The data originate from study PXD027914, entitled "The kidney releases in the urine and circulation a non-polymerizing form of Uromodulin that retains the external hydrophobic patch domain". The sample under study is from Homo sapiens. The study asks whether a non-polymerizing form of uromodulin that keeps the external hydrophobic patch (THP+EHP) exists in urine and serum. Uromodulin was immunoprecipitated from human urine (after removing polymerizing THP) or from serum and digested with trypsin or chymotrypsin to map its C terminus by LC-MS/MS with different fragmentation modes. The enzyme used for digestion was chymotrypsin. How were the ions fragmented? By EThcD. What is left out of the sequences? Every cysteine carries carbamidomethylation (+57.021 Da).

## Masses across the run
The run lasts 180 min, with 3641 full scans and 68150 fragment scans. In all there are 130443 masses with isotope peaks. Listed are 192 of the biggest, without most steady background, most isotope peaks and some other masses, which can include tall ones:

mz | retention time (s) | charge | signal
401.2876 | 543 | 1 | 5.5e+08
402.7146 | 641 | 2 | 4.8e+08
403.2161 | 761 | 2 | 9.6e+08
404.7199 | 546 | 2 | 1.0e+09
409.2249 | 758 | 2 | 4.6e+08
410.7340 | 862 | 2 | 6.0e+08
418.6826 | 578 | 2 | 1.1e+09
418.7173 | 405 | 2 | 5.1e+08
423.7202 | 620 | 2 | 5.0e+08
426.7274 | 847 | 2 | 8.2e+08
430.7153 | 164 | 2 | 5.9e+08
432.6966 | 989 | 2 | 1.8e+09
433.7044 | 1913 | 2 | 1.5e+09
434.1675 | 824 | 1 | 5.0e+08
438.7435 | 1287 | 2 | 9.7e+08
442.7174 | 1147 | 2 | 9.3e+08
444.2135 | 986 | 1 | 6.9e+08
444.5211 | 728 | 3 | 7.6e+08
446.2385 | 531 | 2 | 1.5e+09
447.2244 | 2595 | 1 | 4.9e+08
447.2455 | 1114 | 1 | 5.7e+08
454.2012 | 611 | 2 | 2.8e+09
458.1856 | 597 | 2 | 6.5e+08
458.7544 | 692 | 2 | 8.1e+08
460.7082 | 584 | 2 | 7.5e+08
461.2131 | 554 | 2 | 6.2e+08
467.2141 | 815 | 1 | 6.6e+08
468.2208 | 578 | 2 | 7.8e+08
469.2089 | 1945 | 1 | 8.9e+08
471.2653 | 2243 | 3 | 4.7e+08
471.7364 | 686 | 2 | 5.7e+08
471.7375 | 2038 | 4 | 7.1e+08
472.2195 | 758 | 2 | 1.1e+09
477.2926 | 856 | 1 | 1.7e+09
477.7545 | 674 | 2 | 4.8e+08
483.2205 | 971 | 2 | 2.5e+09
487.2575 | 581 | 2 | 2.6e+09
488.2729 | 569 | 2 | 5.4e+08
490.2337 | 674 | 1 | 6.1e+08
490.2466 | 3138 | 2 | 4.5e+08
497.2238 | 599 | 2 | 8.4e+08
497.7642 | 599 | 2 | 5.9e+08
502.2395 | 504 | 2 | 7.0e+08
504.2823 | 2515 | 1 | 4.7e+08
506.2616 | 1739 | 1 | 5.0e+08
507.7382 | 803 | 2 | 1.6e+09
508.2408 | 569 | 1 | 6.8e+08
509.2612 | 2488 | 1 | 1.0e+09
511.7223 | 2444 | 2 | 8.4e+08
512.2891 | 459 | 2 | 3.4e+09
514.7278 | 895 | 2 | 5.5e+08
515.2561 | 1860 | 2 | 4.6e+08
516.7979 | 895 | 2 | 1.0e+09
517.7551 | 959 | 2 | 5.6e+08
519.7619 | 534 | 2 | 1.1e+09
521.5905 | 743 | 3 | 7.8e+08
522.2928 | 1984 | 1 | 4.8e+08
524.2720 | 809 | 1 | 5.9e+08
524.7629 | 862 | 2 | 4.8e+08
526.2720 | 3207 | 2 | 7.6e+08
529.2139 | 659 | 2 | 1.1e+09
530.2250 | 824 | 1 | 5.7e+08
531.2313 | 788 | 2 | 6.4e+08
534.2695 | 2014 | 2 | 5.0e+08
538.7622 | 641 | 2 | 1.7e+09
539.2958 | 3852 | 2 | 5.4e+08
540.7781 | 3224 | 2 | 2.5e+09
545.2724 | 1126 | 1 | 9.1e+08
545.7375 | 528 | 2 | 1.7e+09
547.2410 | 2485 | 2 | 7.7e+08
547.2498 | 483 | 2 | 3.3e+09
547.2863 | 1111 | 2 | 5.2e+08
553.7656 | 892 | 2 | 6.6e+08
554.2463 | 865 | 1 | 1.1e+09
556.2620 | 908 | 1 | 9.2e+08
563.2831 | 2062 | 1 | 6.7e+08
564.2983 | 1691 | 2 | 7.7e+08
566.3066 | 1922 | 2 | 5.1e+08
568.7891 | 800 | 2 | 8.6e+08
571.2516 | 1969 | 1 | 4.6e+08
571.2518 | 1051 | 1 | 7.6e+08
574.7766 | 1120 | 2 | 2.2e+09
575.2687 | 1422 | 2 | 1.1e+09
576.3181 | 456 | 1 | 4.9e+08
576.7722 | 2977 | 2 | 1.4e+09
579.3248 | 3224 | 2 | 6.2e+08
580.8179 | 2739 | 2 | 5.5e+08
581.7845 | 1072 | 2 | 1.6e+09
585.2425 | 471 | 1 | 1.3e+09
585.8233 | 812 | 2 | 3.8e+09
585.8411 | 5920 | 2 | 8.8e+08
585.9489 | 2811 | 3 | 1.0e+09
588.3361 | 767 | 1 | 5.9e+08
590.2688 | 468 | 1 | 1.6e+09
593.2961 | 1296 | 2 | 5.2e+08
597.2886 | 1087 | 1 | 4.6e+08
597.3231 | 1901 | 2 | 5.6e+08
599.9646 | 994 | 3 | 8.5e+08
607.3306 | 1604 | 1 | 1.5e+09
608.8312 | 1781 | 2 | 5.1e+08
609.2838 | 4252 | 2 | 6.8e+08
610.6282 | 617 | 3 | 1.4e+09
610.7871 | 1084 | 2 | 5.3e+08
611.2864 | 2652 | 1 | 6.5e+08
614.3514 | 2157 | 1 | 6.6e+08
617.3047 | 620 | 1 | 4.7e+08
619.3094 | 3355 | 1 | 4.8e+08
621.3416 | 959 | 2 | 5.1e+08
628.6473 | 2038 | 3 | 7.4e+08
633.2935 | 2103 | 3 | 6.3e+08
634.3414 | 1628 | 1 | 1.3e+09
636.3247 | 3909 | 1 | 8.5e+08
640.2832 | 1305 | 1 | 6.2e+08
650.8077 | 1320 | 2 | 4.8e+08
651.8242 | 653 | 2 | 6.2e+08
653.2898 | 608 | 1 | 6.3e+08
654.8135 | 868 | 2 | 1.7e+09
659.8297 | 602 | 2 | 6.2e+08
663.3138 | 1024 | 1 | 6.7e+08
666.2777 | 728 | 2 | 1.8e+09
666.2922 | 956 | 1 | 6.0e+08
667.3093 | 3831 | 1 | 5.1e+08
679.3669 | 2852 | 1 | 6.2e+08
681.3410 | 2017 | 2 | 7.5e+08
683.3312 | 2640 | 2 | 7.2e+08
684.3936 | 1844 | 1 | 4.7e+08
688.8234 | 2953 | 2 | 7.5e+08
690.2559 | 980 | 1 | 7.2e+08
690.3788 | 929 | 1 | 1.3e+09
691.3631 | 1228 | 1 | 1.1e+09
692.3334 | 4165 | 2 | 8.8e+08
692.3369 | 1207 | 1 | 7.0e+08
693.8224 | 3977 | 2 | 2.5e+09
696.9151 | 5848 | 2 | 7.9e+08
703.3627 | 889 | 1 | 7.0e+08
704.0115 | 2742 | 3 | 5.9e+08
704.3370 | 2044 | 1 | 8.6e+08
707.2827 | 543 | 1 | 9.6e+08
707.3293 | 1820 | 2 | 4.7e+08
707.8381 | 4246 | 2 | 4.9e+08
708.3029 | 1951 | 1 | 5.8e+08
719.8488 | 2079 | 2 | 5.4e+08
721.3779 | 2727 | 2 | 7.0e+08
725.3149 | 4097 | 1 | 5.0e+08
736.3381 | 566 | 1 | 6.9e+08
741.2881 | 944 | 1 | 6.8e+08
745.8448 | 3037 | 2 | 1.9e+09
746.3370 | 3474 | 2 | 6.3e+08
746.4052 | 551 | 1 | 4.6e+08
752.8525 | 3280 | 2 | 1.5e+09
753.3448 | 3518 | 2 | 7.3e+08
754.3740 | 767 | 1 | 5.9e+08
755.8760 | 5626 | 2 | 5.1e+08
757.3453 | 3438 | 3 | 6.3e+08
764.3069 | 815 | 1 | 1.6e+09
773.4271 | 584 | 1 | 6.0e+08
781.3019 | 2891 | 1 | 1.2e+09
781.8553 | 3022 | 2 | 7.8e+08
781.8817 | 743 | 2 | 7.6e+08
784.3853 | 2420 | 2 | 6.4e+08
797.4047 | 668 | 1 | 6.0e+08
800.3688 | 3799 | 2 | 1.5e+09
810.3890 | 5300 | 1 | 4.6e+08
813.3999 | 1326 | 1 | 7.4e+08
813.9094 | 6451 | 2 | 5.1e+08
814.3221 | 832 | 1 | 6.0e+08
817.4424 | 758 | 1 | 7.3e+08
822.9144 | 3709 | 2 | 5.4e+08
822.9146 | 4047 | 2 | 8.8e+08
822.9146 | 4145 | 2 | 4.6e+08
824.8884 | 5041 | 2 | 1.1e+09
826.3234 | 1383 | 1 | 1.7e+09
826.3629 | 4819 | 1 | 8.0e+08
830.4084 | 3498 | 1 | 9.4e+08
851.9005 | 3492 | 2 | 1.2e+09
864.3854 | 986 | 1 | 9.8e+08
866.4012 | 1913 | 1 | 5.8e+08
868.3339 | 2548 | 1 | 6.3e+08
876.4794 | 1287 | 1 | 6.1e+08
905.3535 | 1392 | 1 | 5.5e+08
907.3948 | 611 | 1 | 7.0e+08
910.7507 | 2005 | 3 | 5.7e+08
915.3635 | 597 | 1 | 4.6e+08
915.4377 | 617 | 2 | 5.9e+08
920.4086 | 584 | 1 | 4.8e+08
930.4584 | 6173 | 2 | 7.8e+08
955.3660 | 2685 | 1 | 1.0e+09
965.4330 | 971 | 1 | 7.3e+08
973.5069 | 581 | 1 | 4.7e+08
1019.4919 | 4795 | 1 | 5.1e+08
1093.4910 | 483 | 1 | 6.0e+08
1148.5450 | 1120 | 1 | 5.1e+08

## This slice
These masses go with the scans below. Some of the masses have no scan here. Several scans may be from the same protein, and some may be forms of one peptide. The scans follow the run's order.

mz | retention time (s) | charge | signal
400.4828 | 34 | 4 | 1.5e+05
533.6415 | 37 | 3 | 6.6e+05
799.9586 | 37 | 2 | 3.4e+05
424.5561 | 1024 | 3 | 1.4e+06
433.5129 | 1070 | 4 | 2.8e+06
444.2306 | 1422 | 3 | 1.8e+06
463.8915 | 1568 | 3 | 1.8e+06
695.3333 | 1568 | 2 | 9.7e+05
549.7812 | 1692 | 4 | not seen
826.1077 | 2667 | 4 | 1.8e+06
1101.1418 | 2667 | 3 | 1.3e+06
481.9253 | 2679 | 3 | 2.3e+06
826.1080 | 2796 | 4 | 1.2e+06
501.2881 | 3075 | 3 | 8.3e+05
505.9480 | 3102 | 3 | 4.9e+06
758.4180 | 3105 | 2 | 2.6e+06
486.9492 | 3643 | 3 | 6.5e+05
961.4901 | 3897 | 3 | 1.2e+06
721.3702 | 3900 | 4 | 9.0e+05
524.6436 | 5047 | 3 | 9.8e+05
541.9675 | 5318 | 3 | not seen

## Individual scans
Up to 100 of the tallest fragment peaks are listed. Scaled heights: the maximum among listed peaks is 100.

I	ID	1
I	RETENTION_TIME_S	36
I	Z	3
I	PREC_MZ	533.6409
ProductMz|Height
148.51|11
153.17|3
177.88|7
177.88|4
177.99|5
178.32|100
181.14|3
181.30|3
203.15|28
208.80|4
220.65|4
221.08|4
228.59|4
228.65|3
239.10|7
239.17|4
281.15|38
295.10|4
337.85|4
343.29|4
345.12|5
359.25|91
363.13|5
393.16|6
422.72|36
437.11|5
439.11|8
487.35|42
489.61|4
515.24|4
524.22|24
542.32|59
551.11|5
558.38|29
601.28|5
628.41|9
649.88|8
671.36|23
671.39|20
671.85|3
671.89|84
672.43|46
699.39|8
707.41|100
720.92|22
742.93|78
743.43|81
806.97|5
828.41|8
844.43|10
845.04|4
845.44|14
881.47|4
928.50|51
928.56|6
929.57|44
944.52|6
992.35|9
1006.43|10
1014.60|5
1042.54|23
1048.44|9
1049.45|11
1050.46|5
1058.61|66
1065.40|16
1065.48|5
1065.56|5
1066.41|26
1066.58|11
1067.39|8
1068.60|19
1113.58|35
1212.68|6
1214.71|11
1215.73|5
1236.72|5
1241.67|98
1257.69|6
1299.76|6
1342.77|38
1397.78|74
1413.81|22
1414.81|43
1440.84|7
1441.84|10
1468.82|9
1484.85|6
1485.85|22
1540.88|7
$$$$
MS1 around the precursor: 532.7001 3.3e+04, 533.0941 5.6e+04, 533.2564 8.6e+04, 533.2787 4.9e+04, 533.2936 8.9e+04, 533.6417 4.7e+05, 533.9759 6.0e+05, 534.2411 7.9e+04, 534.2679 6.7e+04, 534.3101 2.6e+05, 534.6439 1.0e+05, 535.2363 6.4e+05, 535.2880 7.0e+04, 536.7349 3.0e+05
Fragment ions: y8 at 944.52, y11 +KAN at 1257.69, y12 +R at 1413.81, y12^2 at 707.41, z5 at 542.32, z6 +E at 671.36, z8 +EK at 928.50, z9 +N at 1042.54, z10 +A at 1113.58, z11 +K at 1241.67, z12 +R at 1397.78, z12^2 at 699.39, c2 +KG at 203.15, c3 +R at 359.25, c4 +K at 487.35, c5 +A at 558.38, c6 +N at 672.43, c8 +EK at 929.57, c9 +E at 1058.61, c10 +R at 1214.71, c11 +Q at 1342.77, c11^2 at 671.89, c13 +AA at 1484.85, c13^2 at 742.93, c8-H at 928.56, c13^2 isotope at 743.43
Best hit: KGRKANEKERQAAL (98%)

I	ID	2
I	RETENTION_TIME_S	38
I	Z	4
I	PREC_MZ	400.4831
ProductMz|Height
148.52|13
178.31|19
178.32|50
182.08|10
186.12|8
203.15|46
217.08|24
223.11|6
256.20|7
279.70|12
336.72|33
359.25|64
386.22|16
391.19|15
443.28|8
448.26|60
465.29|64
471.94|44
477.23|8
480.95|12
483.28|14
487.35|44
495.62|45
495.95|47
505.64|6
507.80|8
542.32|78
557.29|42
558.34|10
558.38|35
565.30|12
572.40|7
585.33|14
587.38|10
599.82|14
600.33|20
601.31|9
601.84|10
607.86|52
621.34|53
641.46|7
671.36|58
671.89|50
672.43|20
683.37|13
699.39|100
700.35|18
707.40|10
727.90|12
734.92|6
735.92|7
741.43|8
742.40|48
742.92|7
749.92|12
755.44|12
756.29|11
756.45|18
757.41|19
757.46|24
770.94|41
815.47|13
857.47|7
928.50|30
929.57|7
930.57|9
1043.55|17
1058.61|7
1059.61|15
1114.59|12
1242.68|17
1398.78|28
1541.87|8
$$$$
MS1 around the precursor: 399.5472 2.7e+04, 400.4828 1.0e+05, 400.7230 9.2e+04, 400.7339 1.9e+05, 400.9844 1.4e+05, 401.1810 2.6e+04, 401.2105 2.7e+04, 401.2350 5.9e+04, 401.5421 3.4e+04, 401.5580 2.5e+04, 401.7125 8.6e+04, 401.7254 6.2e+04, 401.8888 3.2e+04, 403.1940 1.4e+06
The same neutral mass as scan 1, at another charge and at about the same time. Shared peaks include scan 1's c9, c11^2, c13^2, y12^2, z5, z6, z8 and z12^2.
Fragment ions: y5 at 558.34, y7 +KE at 815.47, y10^2 +ANE at 565.30, y12^2 +RK at 707.40, y12^3 at 471.94, y13^2 +G at 735.92, z4 at 386.22, z5 +R at 542.32, z6 +E at 671.36, z8 +EK at 928.50, z10^2 +AN at 557.29, z11^2 +K at 621.34, z12^2 +R at 699.39, z13^2 +G at 727.90, b2 +KG at 186.12, c2 +KG at 203.15, c3 +R at 359.25, c4 +K at 487.35, c5 +A at 558.38, c5^2 at 279.70, c6 +N at 672.43, c6^2 at 336.72, c8 +EK at 929.57, c8^2 at 465.29, c9 +E at 1058.61, c10^2 +R at 607.86, c11^2 +Q at 671.89, c11^3 at 448.26, c13^2 +AA at 742.92, c13^3 at 495.62, z9+H at 1043.55, z10+H at 1114.59, z11+H at 1242.68, z12+H at 1398.78, c13^3 isotope at 495.95
Best hit: KGRKANEKERQAAL (99%)

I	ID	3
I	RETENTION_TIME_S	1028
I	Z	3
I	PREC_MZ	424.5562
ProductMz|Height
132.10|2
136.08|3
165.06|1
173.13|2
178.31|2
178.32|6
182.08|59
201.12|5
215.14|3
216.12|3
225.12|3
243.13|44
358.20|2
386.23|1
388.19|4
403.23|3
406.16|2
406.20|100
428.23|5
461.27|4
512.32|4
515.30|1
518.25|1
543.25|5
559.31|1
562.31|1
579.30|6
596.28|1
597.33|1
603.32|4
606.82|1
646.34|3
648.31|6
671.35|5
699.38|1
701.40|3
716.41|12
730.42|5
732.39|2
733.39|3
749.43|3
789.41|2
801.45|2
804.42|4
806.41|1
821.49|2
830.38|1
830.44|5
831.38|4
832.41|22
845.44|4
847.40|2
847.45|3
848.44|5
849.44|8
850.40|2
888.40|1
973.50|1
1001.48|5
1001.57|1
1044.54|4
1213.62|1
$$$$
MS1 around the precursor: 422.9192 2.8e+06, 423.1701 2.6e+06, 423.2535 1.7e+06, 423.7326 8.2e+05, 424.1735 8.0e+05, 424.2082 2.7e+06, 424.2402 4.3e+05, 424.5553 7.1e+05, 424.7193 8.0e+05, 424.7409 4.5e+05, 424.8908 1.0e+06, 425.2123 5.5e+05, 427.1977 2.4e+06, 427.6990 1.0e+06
Fragment ions: y1 +L at 132.10, z6 at 730.42, z7 +D at 845.44, z8 +Q at 973.50, z9 +A at 1044.54, c4 at 428.23, c5 +D at 543.25, c6 +K at 671.35, c7 +C at 831.38, c8 +G at 888.40, c9 +I at 1001.48
Best hit: NPAQDKCGIRL (90%)

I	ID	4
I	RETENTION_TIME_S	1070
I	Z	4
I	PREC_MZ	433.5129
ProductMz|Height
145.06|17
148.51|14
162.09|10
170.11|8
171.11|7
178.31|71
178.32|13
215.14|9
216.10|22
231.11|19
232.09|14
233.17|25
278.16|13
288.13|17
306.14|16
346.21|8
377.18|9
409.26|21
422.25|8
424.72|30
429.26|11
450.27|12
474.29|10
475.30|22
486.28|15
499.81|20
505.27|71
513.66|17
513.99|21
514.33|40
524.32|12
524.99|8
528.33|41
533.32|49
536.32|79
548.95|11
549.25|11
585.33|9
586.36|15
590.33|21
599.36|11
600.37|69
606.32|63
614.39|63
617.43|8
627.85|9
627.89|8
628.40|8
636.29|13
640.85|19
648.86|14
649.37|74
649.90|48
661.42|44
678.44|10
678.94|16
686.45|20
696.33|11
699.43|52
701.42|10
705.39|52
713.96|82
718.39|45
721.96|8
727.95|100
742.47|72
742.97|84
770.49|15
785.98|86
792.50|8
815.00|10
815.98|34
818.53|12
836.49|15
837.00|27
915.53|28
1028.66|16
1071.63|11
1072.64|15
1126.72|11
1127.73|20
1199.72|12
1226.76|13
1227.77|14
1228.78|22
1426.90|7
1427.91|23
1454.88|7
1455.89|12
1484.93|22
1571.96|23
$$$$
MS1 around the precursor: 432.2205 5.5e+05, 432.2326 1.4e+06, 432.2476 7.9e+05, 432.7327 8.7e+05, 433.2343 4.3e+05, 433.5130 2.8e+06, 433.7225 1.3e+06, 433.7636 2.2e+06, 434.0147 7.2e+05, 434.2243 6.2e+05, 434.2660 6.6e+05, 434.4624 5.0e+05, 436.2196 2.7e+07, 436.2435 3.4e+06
Fragment ions: y4 at 450.27, y12^2 at 686.45, y13^2 +A at 721.96, z2 +KF at 278.16, z5 +VVG at 533.32, z6 +K at 661.42, z7^2 +R at 409.26, z9^2 +IP at 514.33, z10 +V at 1126.72, z11 +T at 1227.77, z11^2 at 614.39, z12^2 +K at 678.44, z13 +A at 1426.90, z13^2 at 713.96, z14^2 +G at 742.47, z15^2 +S at 785.98, z15^3 at 524.32, b2 +SG at 145.06, b3 +S at 232.09, c2 +SG at 162.09, c4 +SG at 306.14, c5 +A at 377.18, c6 +K at 505.27, c7 +T at 606.32, c8 +V at 705.39, c10 +IP at 915.53, c11 +R at 1071.63, c11^2 at 536.32, c12 +K at 1199.72, c12^2 at 600.37, c13^2 +V at 649.90, c14^2 +V at 699.43, c15 +G at 1454.88, c15^2 at 727.95, c16^3 +K at 528.33, y11-NH3 at 1226.76, z7+H at 818.53, z9+H at 1028.66, z10+H at 1127.73, z11+H at 1228.78, z13+H at 1427.91, z14+H at 1484.93, z15+H at 1571.96, parent-NH3^4 at 429.26, internal SGA at 216.10, z12^2 isotope at 678.94, z14^2 isotope at 742.97, c11 isotope at 1072.64, c15 isotope at 1455.89
Best hit: SGSGAKTVIPRKVVGKF (99%)

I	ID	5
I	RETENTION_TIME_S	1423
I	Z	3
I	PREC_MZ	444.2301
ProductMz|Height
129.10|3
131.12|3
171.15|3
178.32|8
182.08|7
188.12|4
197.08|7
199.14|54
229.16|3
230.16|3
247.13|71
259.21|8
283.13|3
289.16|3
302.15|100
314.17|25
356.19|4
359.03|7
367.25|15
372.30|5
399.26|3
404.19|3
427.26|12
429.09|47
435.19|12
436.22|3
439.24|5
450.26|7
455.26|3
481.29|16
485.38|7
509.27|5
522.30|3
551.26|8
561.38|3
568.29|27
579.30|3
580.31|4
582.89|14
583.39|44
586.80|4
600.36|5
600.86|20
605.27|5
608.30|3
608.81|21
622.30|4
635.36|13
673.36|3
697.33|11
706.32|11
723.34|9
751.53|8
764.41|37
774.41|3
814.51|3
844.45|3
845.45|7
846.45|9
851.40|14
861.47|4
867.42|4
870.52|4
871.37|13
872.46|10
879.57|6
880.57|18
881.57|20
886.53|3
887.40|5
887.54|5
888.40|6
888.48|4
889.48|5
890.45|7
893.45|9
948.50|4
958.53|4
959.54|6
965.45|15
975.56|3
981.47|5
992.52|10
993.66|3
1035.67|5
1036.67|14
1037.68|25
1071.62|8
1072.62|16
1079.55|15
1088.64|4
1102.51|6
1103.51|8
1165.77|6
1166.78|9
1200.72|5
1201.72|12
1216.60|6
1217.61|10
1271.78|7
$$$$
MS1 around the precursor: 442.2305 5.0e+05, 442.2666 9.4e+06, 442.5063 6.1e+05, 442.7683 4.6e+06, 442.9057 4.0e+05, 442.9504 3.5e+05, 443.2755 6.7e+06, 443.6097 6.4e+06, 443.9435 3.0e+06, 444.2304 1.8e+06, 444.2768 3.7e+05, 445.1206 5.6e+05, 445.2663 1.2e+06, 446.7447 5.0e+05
Fragment ions: y3 +SHL at 356.19, y4 +V at 455.26, y8 at 867.42, y9 +N at 981.47, z4 at 439.24, z5 +E at 568.29, z6 +E at 697.33, z8 +GP at 851.40, z9 +N at 965.45, z10 +H at 1102.51, z11^2 +L at 608.30, c3 +VLH at 367.25, c4 +N at 481.29, c6 +GP at 635.36, c7 +E at 764.41, c8 +E at 893.45, c9 +V at 992.52, c10 +S at 1079.55, c11 +H at 1216.60, c11^2 at 608.81, z10+H at 1103.51
Best hit: VLHNGPEEVSHL (99%)

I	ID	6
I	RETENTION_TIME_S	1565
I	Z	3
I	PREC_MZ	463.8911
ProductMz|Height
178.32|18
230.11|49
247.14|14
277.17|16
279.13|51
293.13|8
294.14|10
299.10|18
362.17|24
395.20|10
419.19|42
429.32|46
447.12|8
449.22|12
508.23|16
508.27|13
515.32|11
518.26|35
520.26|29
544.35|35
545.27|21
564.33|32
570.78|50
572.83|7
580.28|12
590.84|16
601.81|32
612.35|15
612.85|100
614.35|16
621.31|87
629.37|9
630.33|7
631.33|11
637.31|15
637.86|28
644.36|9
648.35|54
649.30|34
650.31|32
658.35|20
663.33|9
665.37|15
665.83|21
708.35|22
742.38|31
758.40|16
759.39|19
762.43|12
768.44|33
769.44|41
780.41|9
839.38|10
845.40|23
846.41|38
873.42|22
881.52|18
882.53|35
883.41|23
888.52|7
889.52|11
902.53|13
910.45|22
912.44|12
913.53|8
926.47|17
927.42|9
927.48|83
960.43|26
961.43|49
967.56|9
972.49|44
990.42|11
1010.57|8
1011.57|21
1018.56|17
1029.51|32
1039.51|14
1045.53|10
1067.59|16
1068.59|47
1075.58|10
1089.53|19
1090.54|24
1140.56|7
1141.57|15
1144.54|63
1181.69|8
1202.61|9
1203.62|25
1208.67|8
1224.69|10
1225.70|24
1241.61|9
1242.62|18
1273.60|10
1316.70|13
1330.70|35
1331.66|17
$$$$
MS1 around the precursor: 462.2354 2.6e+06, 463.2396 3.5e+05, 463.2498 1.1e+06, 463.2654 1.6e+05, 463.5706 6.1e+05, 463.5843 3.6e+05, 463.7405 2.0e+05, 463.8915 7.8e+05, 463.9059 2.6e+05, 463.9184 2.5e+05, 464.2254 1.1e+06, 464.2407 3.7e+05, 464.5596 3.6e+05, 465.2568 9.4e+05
Fragment ions: y6 at 758.40, y9 +GVM at 1045.53, z4 at 508.27, z6 +HP at 742.38, z7 +M at 873.42, z8 +V at 972.49, z9 +G at 1029.51, z10 +D at 1144.54, b2 +TQ at 230.11, c2 +TQ at 247.14, c3 +D at 362.17, c4 +G at 419.19, c5 +V at 518.26, c6 +M at 649.30, c8 +HP at 883.41, c9 +R at 1039.51, c9^2 at 520.26, c10 +T at 1140.56, c10^2 at 570.78, c11 +T at 1241.61, c11^2 at 621.31, z11+H at 1273.60
Best hit: TQDGVMHPRTTF (99%)

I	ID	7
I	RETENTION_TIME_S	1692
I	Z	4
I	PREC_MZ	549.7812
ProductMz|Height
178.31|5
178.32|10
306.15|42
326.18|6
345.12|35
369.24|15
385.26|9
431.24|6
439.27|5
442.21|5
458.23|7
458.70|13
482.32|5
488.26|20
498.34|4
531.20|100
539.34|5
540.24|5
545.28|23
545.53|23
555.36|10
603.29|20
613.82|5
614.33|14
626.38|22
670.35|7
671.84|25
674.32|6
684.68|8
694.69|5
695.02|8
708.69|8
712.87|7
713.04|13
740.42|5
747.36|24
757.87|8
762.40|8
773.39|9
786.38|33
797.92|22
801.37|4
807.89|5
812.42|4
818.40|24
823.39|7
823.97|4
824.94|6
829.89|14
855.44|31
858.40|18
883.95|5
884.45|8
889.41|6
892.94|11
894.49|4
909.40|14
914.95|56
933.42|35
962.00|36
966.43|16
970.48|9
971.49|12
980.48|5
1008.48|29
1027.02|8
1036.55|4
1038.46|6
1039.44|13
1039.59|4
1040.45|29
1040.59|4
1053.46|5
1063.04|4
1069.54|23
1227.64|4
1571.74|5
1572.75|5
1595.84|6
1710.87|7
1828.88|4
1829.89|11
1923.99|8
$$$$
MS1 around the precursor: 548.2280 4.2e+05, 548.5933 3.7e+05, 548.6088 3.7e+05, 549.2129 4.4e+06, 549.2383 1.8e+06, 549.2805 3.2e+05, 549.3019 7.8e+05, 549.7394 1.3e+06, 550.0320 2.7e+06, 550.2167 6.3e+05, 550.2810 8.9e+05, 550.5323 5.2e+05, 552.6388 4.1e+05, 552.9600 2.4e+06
Fragment ions: y3 +RPL at 385.26, y4 +L at 498.34, y5 +G at 555.36, y13^2 at 670.35, z3 +RPL at 369.24, z4 +L at 482.32, z5 +G at 539.34, z6 +S at 626.38, z8 +GG at 740.42, z9 +D at 855.44, z10 +D at 970.48, z12^2 +KQ at 613.82, z14^2 +TP at 712.87, z15^2 +V at 762.40, z16^2 +A at 797.92, z18^2 +GD at 883.95, z19^2 +R at 962.00, z20^3 +E at 684.68, c4 at 431.24, c5 +G at 488.26, c6 +D at 603.29, c7 +A at 674.32, c8 +V at 773.39, c10 +TP at 971.49, c12 +KQ at 1227.64, c12^2 at 614.33, c13^2 +D at 671.84, c15^2 +DG at 757.87, c16 +G at 1571.74, c16^2 at 786.38, c17^2 +S at 829.89, c18^2 +G at 858.40, c19 +L at 1828.88, c19^2 at 914.95, c21^3 +RP at 694.69, z16+H at 1595.84, z17+H at 1710.87, z19+H at 1923.99, parent-H2O^4 at 545.28, parent-NH3^4 at 545.53, c21^3 isotope at 695.02, z18^2 isotope at 884.45, c16 isotope at 1572.75
Best hit: GAERGDAVTPKQDDGGSGLRPL (99%)

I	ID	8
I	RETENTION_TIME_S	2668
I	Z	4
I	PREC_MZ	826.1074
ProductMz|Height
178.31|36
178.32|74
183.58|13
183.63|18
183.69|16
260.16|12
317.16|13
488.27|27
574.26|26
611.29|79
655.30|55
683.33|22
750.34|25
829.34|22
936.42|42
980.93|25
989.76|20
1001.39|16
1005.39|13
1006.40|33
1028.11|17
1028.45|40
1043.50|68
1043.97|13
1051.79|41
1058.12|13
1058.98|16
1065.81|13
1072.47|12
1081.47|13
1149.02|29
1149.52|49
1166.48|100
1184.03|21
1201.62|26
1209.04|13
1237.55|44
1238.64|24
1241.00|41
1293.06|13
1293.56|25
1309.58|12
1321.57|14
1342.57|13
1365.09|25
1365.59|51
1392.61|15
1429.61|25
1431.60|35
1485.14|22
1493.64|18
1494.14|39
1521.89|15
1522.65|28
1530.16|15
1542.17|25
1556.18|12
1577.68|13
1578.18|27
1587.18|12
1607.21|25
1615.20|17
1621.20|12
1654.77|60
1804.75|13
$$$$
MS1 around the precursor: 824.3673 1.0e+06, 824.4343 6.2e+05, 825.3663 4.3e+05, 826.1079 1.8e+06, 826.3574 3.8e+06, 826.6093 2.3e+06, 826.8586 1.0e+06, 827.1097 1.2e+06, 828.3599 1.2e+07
Fragment ions: y30^2 at 1530.16, z10 at 1001.39, z13 +RGQ at 1342.57, z17^2 at 936.42, z22^2 at 1149.02, z25^2 +AGC at 1293.06, z26^2 +G at 1321.57, z27^2 +S at 1365.09, z28^2 +E at 1429.61, z29^2 +Q at 1493.64, b9 at 829.34, c3 +NQG at 317.16, c5 +QE at 574.26, c10 at 1006.40, c15 at 1431.60, c18 +FPE at 1804.75, c19^2 +R at 980.93, c20^2 +R at 1058.98, c23^2 +GQD at 1209.04, c24^2 +G at 1237.55, c30^3 at 1028.11, c31^3 +A at 1051.79, c10-H at 1005.39, c30^3 isotope at 1028.45, z22^2 isotope at 1149.52, z25^2 isotope at 1293.56, z27^2 isotope at 1365.59, z29^2 isotope at 1494.14
Best hit: NQGQESGAGCGPGDVFPERRGQDGHGDQGNAF (99%)

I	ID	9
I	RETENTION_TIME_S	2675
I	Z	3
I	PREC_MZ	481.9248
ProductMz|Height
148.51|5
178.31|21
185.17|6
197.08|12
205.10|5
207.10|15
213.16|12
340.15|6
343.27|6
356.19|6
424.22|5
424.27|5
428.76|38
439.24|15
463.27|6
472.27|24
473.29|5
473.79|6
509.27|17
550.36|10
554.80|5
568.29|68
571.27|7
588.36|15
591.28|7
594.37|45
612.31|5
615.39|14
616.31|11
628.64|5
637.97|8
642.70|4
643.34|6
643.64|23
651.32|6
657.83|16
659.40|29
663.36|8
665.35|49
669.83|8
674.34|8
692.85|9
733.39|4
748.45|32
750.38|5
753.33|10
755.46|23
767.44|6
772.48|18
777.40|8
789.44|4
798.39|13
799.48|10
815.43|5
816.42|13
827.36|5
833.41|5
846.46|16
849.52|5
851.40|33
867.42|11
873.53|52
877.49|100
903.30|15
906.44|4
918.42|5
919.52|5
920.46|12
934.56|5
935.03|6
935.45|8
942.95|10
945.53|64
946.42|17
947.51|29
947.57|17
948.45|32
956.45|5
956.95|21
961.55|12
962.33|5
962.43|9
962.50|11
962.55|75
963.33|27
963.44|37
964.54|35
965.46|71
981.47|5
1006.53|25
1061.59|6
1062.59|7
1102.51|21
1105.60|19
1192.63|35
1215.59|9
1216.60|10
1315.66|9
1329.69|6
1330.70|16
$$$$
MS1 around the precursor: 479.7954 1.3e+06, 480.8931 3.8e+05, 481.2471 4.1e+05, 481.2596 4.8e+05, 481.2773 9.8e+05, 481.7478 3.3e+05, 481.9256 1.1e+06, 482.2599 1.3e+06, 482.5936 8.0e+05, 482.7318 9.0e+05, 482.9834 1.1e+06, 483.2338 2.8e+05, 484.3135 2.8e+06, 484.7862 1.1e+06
Relative to scan 5, this peptide measures about 113.08 Da heavier. Recurring here: scan 5's y3, y8, y9, z4, z5, z8 and z10. Shifted by that mass: that scan's c4 to 594.37 (c5 here), c6 to 748.45 (c7 here), c7 to 877.49 (c8 here), c8 to 1006.53 (c9 here), c9 to 1105.60 (c10 here).
Fragment ions: y3 +SHL at 356.19, y8 at 867.42, y9 +N at 981.47, y11^2 +LH at 616.31, z4 at 439.24, z5 +E at 568.29, z8 +GPE at 851.40, z10 +HN at 1102.51, z11 +L at 1215.59, z12^2 +V at 657.83, b2 +LV at 213.16, c3 +LVL at 343.27, c5 +HN at 594.37, c7 +GP at 748.45, c8 +E at 877.49, c9 +E at 1006.53, c10 +V at 1105.60, c11 +S at 1192.63, c12 +H at 1329.69, c12^2 at 665.35, z11+H at 1216.60, z12+H at 1315.66, a2 at 185.17
Best hit: LVLHNGPEEVSHL (99%)

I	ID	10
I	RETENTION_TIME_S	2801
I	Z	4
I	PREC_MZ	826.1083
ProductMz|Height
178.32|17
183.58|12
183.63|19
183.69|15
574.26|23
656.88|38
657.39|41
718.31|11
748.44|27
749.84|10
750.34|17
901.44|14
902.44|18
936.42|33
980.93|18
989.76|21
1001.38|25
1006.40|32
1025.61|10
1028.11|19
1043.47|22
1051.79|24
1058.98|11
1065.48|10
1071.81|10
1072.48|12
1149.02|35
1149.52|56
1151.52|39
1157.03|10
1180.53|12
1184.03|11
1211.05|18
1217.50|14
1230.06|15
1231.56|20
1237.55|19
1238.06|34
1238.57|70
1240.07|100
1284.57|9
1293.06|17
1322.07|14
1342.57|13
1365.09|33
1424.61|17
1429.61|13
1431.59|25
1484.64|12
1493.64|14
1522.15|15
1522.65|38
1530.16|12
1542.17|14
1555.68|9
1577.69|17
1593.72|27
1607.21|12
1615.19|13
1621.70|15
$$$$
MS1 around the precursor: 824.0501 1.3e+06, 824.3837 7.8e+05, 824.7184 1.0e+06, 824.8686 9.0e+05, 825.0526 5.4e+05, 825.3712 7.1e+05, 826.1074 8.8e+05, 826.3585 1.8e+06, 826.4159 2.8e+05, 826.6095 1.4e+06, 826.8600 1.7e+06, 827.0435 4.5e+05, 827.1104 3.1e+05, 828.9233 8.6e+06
The same precursor as scan 8, but 2 min later. The peaks in common include scan 8's z10, z13, z17^2, z22^2, z25^2, z27^2, z28^2 and z29^2.
Fragment ions: y22^2 at 1157.03, y30^2 at 1530.16, z10 at 1001.38, z13 +RGQ at 1342.57, z14^2 +R at 749.84, z17^2 +FPE at 936.42, z19^2 +DV at 1043.47, z22^2 +GPG at 1149.02, z25^2 +AGC at 1293.06, z27^2 +SG at 1365.09, z28^2 +E at 1429.61, z29^2 +Q at 1493.64, z30^2 +G at 1522.15, c5 at 574.26, c7 +SG at 718.31, c10 +AGC at 1006.40, c13 +GPG at 1217.50, c15 +DV at 1431.59, c19^2 at 980.93, c20^2 +R at 1058.98, c22^2 +GQ at 1151.52, c24^2 +DG at 1237.55, c29^2 at 1484.64, c30^3 +N at 1028.11, c31^3 +A at 1051.79, z14^2 isotope at 750.34, z22^2 isotope at 1149.52, z30^2 isotope at 1522.65
Best hit: NQGQESGAGCGPGDVFPERRGQDGHGDQGNAF (99%)

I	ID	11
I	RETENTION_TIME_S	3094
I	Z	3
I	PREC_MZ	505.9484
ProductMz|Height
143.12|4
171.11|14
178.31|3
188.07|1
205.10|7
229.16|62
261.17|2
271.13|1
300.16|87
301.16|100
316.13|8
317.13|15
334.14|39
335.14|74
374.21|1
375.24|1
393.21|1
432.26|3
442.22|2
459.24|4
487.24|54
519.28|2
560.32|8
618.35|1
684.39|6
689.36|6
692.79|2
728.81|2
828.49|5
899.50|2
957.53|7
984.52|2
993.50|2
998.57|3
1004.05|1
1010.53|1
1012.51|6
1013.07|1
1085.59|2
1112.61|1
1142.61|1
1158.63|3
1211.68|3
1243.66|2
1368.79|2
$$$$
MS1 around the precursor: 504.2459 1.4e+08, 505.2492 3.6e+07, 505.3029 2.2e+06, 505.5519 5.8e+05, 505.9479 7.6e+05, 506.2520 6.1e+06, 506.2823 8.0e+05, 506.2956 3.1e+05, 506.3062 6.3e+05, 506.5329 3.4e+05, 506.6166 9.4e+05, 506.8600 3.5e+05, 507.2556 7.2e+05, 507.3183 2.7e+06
Fragment ions: y10 at 1158.63, z4 at 519.28, z5 +V at 618.35, z7 +IP at 828.49, z8 +E at 957.53, z9 +Q at 1085.59, z10 +G at 1142.61, z11 +T at 1243.66, b7^2 at 393.21, c3 +QKT at 375.24, c4 +G at 432.26, c5 +Q at 560.32, c6 +E at 689.36, c8 +IP at 899.50, c9 +V at 998.57, c10 +N at 1112.61, c11 +V at 1211.68, c12^2 +R at 684.39
Best hit: QKTGQEIPVNVRF (90%)

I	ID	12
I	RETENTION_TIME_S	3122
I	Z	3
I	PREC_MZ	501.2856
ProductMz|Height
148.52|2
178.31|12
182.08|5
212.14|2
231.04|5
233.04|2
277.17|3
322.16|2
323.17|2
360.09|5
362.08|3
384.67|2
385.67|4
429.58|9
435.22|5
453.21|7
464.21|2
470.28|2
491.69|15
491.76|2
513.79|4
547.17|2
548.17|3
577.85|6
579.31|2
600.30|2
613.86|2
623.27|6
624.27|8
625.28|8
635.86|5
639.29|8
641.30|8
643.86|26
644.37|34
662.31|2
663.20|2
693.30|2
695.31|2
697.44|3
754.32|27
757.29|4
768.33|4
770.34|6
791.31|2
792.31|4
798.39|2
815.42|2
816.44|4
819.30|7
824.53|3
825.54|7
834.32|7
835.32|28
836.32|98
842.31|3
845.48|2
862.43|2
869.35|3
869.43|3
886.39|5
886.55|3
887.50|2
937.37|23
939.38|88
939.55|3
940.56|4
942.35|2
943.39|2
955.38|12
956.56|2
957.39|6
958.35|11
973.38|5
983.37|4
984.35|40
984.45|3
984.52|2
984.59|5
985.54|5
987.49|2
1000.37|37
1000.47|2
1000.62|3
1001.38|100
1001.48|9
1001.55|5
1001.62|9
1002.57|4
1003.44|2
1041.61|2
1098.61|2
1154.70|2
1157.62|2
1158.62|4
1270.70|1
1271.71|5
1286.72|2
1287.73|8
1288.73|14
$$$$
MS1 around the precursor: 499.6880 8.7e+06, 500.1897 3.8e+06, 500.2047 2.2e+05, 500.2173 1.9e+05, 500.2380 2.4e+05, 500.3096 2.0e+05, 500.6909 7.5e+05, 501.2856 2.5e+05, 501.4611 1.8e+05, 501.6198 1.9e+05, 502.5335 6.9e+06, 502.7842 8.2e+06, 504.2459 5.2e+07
Fragment ions: no ion series assigned
Best hit: no confident match

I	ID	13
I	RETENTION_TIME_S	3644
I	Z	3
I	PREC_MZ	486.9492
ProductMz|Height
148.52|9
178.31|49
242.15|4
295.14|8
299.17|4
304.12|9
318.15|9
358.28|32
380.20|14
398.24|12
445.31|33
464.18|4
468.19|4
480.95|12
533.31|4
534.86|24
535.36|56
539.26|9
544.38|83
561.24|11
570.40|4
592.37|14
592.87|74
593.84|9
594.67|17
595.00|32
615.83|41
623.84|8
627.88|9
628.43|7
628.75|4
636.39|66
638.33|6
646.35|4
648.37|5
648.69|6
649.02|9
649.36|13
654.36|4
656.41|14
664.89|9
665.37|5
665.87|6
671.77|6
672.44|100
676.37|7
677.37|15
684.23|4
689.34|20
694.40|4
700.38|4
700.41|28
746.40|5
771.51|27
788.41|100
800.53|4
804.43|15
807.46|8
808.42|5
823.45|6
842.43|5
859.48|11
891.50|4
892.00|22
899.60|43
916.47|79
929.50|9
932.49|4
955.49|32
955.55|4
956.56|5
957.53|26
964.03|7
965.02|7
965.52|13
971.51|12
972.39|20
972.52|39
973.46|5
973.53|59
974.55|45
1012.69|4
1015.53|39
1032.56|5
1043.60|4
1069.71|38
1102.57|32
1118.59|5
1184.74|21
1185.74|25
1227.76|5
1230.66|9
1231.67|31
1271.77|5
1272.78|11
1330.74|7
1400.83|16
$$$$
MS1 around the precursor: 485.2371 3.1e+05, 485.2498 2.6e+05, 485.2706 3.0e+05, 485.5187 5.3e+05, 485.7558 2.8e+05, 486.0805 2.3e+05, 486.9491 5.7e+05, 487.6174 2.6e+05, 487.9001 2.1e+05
Fragment ions: y4 at 464.18, y7 +VKL at 804.43, y8 +Q at 932.49, y10 +SV at 1118.59, y11^2 +K at 623.84, z5 at 561.24, z6 +K at 689.34, z7 +V at 788.41, z8 +Q at 916.47, z9 +V at 1015.53, z10 +S at 1102.57, z11 +K at 1230.66, z11^2 at 615.83, z12^2 +V at 665.37, b12^2 at 627.88, c3 +LVK at 358.28, c4 +S at 445.31, c5 +V at 544.38, c6 +Q at 672.44, c7 +V at 771.51, c8 +K at 899.60, c9 +L at 1012.69, c10 +G at 1069.71, c10^2 at 535.36, c11 +D at 1184.74, c11^2 at 592.87, c12 +S at 1271.77, c12^2 at 636.39, z11+H at 1231.67, z12+H at 1330.74, parent-H2O^3 at 480.95, z12^2 isotope at 665.87, c11 isotope at 1185.74
Best hit: LVKSVQVKLGDSW (99%)

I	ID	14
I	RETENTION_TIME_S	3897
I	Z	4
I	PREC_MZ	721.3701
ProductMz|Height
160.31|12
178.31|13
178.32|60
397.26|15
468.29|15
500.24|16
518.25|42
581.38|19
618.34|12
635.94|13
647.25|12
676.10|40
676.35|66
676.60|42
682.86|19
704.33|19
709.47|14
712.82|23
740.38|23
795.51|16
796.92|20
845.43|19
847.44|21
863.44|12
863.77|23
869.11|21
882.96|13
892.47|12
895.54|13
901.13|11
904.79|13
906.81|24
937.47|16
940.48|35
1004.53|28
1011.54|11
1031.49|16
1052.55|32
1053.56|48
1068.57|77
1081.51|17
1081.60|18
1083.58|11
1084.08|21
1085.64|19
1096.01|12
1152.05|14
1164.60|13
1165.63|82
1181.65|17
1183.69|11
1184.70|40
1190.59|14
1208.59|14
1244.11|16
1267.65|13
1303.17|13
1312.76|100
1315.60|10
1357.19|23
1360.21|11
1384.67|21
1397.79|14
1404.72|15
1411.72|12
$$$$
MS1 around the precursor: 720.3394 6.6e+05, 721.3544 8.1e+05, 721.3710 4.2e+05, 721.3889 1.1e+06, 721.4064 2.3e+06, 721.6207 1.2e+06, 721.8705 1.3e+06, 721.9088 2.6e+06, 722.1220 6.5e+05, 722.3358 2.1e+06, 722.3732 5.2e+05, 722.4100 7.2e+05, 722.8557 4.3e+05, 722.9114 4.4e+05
Fragment ions: y20^2 at 1031.49, y21^2 +E at 1096.01, z10 at 1004.53, z12 +AD at 1190.59, z14 +LT at 1404.72, z22^2 at 1152.05, z23^2 +L at 1208.59, z24^2 +A at 1244.11, z26^3 +KP at 904.79, b26^3 at 863.44, b27^3 +L at 901.13, c4 at 397.26, c5 +A at 468.29, c6 +L at 581.38, c7 +K at 709.47, c9 +EG at 895.54, c12^2 +NPE at 618.34, c13^2 +E at 682.86, c14^2 +D at 740.38, c15^2 +L at 796.92, c16^2 +T at 847.44, c17^2 +A at 882.96, c18^2 +D at 940.48, c25^2 at 1267.65, c25^3 at 845.43, c26^2 +A at 1303.17, c26^3 at 869.11, c27^3 +L at 906.81, b26^3 isotope at 863.77
Best hit: GPKPALKEGNPEEDLTADKANAQAAALY (99%)

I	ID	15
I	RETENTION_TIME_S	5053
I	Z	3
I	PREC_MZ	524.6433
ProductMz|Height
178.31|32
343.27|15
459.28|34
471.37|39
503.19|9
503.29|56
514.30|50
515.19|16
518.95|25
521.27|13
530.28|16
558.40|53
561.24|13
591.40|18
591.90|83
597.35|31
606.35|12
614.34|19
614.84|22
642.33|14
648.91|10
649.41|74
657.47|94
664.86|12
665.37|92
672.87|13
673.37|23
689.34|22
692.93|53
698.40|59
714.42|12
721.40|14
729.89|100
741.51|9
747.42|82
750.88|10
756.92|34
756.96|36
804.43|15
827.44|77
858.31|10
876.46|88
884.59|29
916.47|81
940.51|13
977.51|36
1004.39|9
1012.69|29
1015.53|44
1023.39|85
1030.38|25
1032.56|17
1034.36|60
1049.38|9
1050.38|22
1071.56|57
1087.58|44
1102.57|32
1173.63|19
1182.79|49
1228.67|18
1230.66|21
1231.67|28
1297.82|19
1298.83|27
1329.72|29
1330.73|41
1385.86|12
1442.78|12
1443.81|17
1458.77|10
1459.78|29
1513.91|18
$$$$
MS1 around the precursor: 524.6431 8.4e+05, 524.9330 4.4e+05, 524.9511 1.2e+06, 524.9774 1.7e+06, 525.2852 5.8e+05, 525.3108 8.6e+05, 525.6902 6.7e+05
Relative to scan 13, this peptide measures about 113.08 Da heavier. Recurring here: that scan's y7, z5, z6, z8, z9, z10, z11 and z12^2. Moved by the same mass: scan 13's c3 to 471.37 (c4 here), c4 to 558.40 (c5 here), c5 to 657.47 (c6 here), c7 to 884.59 (c8 here), c8 to 1012.69 (c9 here).
Fragment ions: y7 at 804.43, y12^2 at 673.37, z5 at 561.24, z6 +K at 689.34, z8 +QV at 916.47, z9 +V at 1015.53, z10 +S at 1102.57, z11 +K at 1230.66, z12 +V at 1329.72, z12^2 at 665.37, c3 +LLV at 343.27, c4 +K at 471.37, c5 +S at 558.40, c6 +V at 657.47, c8 +QV at 884.59, c9 +K at 1012.69, c11 +LG at 1182.79, c11^2 at 591.90, c12 +D at 1297.82, c12^2 at 649.41, c13^2 +S at 692.93, y11-H2O at 1228.67, y11-H2O^2 at 614.84, y12-NH3^2 at 664.86, y13-NH3^2 at 721.40, z11+H at 1231.67, z12+H at 1330.73, c12 isotope at 1298.83
Best hit: LLVKSVQVKLGDSW (99%)

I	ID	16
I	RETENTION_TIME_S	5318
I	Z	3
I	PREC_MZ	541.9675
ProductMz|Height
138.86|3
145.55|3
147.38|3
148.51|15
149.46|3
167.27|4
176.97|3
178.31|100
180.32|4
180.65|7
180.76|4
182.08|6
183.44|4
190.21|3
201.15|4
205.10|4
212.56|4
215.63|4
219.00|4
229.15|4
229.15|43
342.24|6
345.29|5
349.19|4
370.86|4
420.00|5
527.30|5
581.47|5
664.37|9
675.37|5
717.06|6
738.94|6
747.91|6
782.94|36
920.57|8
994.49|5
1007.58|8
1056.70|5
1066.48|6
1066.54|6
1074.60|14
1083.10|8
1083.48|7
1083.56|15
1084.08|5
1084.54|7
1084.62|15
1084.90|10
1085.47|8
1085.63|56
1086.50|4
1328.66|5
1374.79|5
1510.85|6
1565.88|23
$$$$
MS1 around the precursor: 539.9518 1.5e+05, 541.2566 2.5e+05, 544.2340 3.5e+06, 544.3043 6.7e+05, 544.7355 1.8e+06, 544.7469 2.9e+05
Fragment ions: no ion series assigned
Best hit: unidentified

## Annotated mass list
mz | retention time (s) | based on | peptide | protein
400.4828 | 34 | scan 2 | KGRKANEKERQAAL | CAPG
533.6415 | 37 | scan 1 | KGRKANEKERQAAL | CAPG
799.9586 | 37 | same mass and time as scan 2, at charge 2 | KGRKANEKERQAAL | CAPG
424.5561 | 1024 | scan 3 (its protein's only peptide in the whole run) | NPAQDKCGIRL | PODXL (rests on one peptide)
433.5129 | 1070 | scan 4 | SGSGAKTVIPRKVVGKF | CNDP2
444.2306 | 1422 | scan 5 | VLHNGPEEVSHL | CAPG
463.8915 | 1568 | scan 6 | TQDGVMHPRTTF | HMCN1
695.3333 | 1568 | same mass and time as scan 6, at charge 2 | TQDGVMHPRTTF | HMCN1
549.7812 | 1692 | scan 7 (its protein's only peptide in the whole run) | GAERGDAVTPKQDDGGSGLRPL | SNED1 (rests on one peptide)
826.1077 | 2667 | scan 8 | NQGQESGAGCGPGDVFPERRGQDGHGDQGNAF | KPRP (or a close relative), a contaminant
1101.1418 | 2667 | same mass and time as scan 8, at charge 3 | NQGQESGAGCGPGDVFPERRGQDGHGDQGNAF | KPRP (or a close relative), a contaminant
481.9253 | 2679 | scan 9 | LVLHNGPEEVSHL | CAPG
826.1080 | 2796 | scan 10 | NQGQESGAGCGPGDVFPERRGQDGHGDQGNAF | KPRP (or a close relative), a contaminant
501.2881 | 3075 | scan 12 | unlabelled | -
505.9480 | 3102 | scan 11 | QKTGQEIPVNVRF | CNDP2
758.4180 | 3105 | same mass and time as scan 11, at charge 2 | QKTGQEIPVNVRF | CNDP2
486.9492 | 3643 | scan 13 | LVKSVQVKLGDSW | ZG16B
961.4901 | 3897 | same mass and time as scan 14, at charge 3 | GPKPALKEGNPEEDLTADKANAQAAALY | CAPG
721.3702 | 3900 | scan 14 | GPKPALKEGNPEEDLTADKANAQAAALY | CAPG
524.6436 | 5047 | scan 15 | LLVKSVQVKLGDSW | ZG16B
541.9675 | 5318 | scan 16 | unlabelled | -

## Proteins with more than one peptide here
- Scans 1, 2, 5, 9 and 14: 4 peptides of Macrophage-capping protein (CAPG, P40121). These scans cover residues 49-61, 225-252 and 297-310 of its 348 residues.
- Scans 4 and 11: 2 peptides of Cytosolic non-specific dipeptidase (CNDP2, Q96KP4). These scans cover residues 148-160 and 324-340 of its 475 residues.
- Scans 13 and 15: 2 peptides of Pancreatic adenocarcinoma up-regulated factor (ZG16B, Q96DA0). These scans cover residues 48-61 of its 172 residues.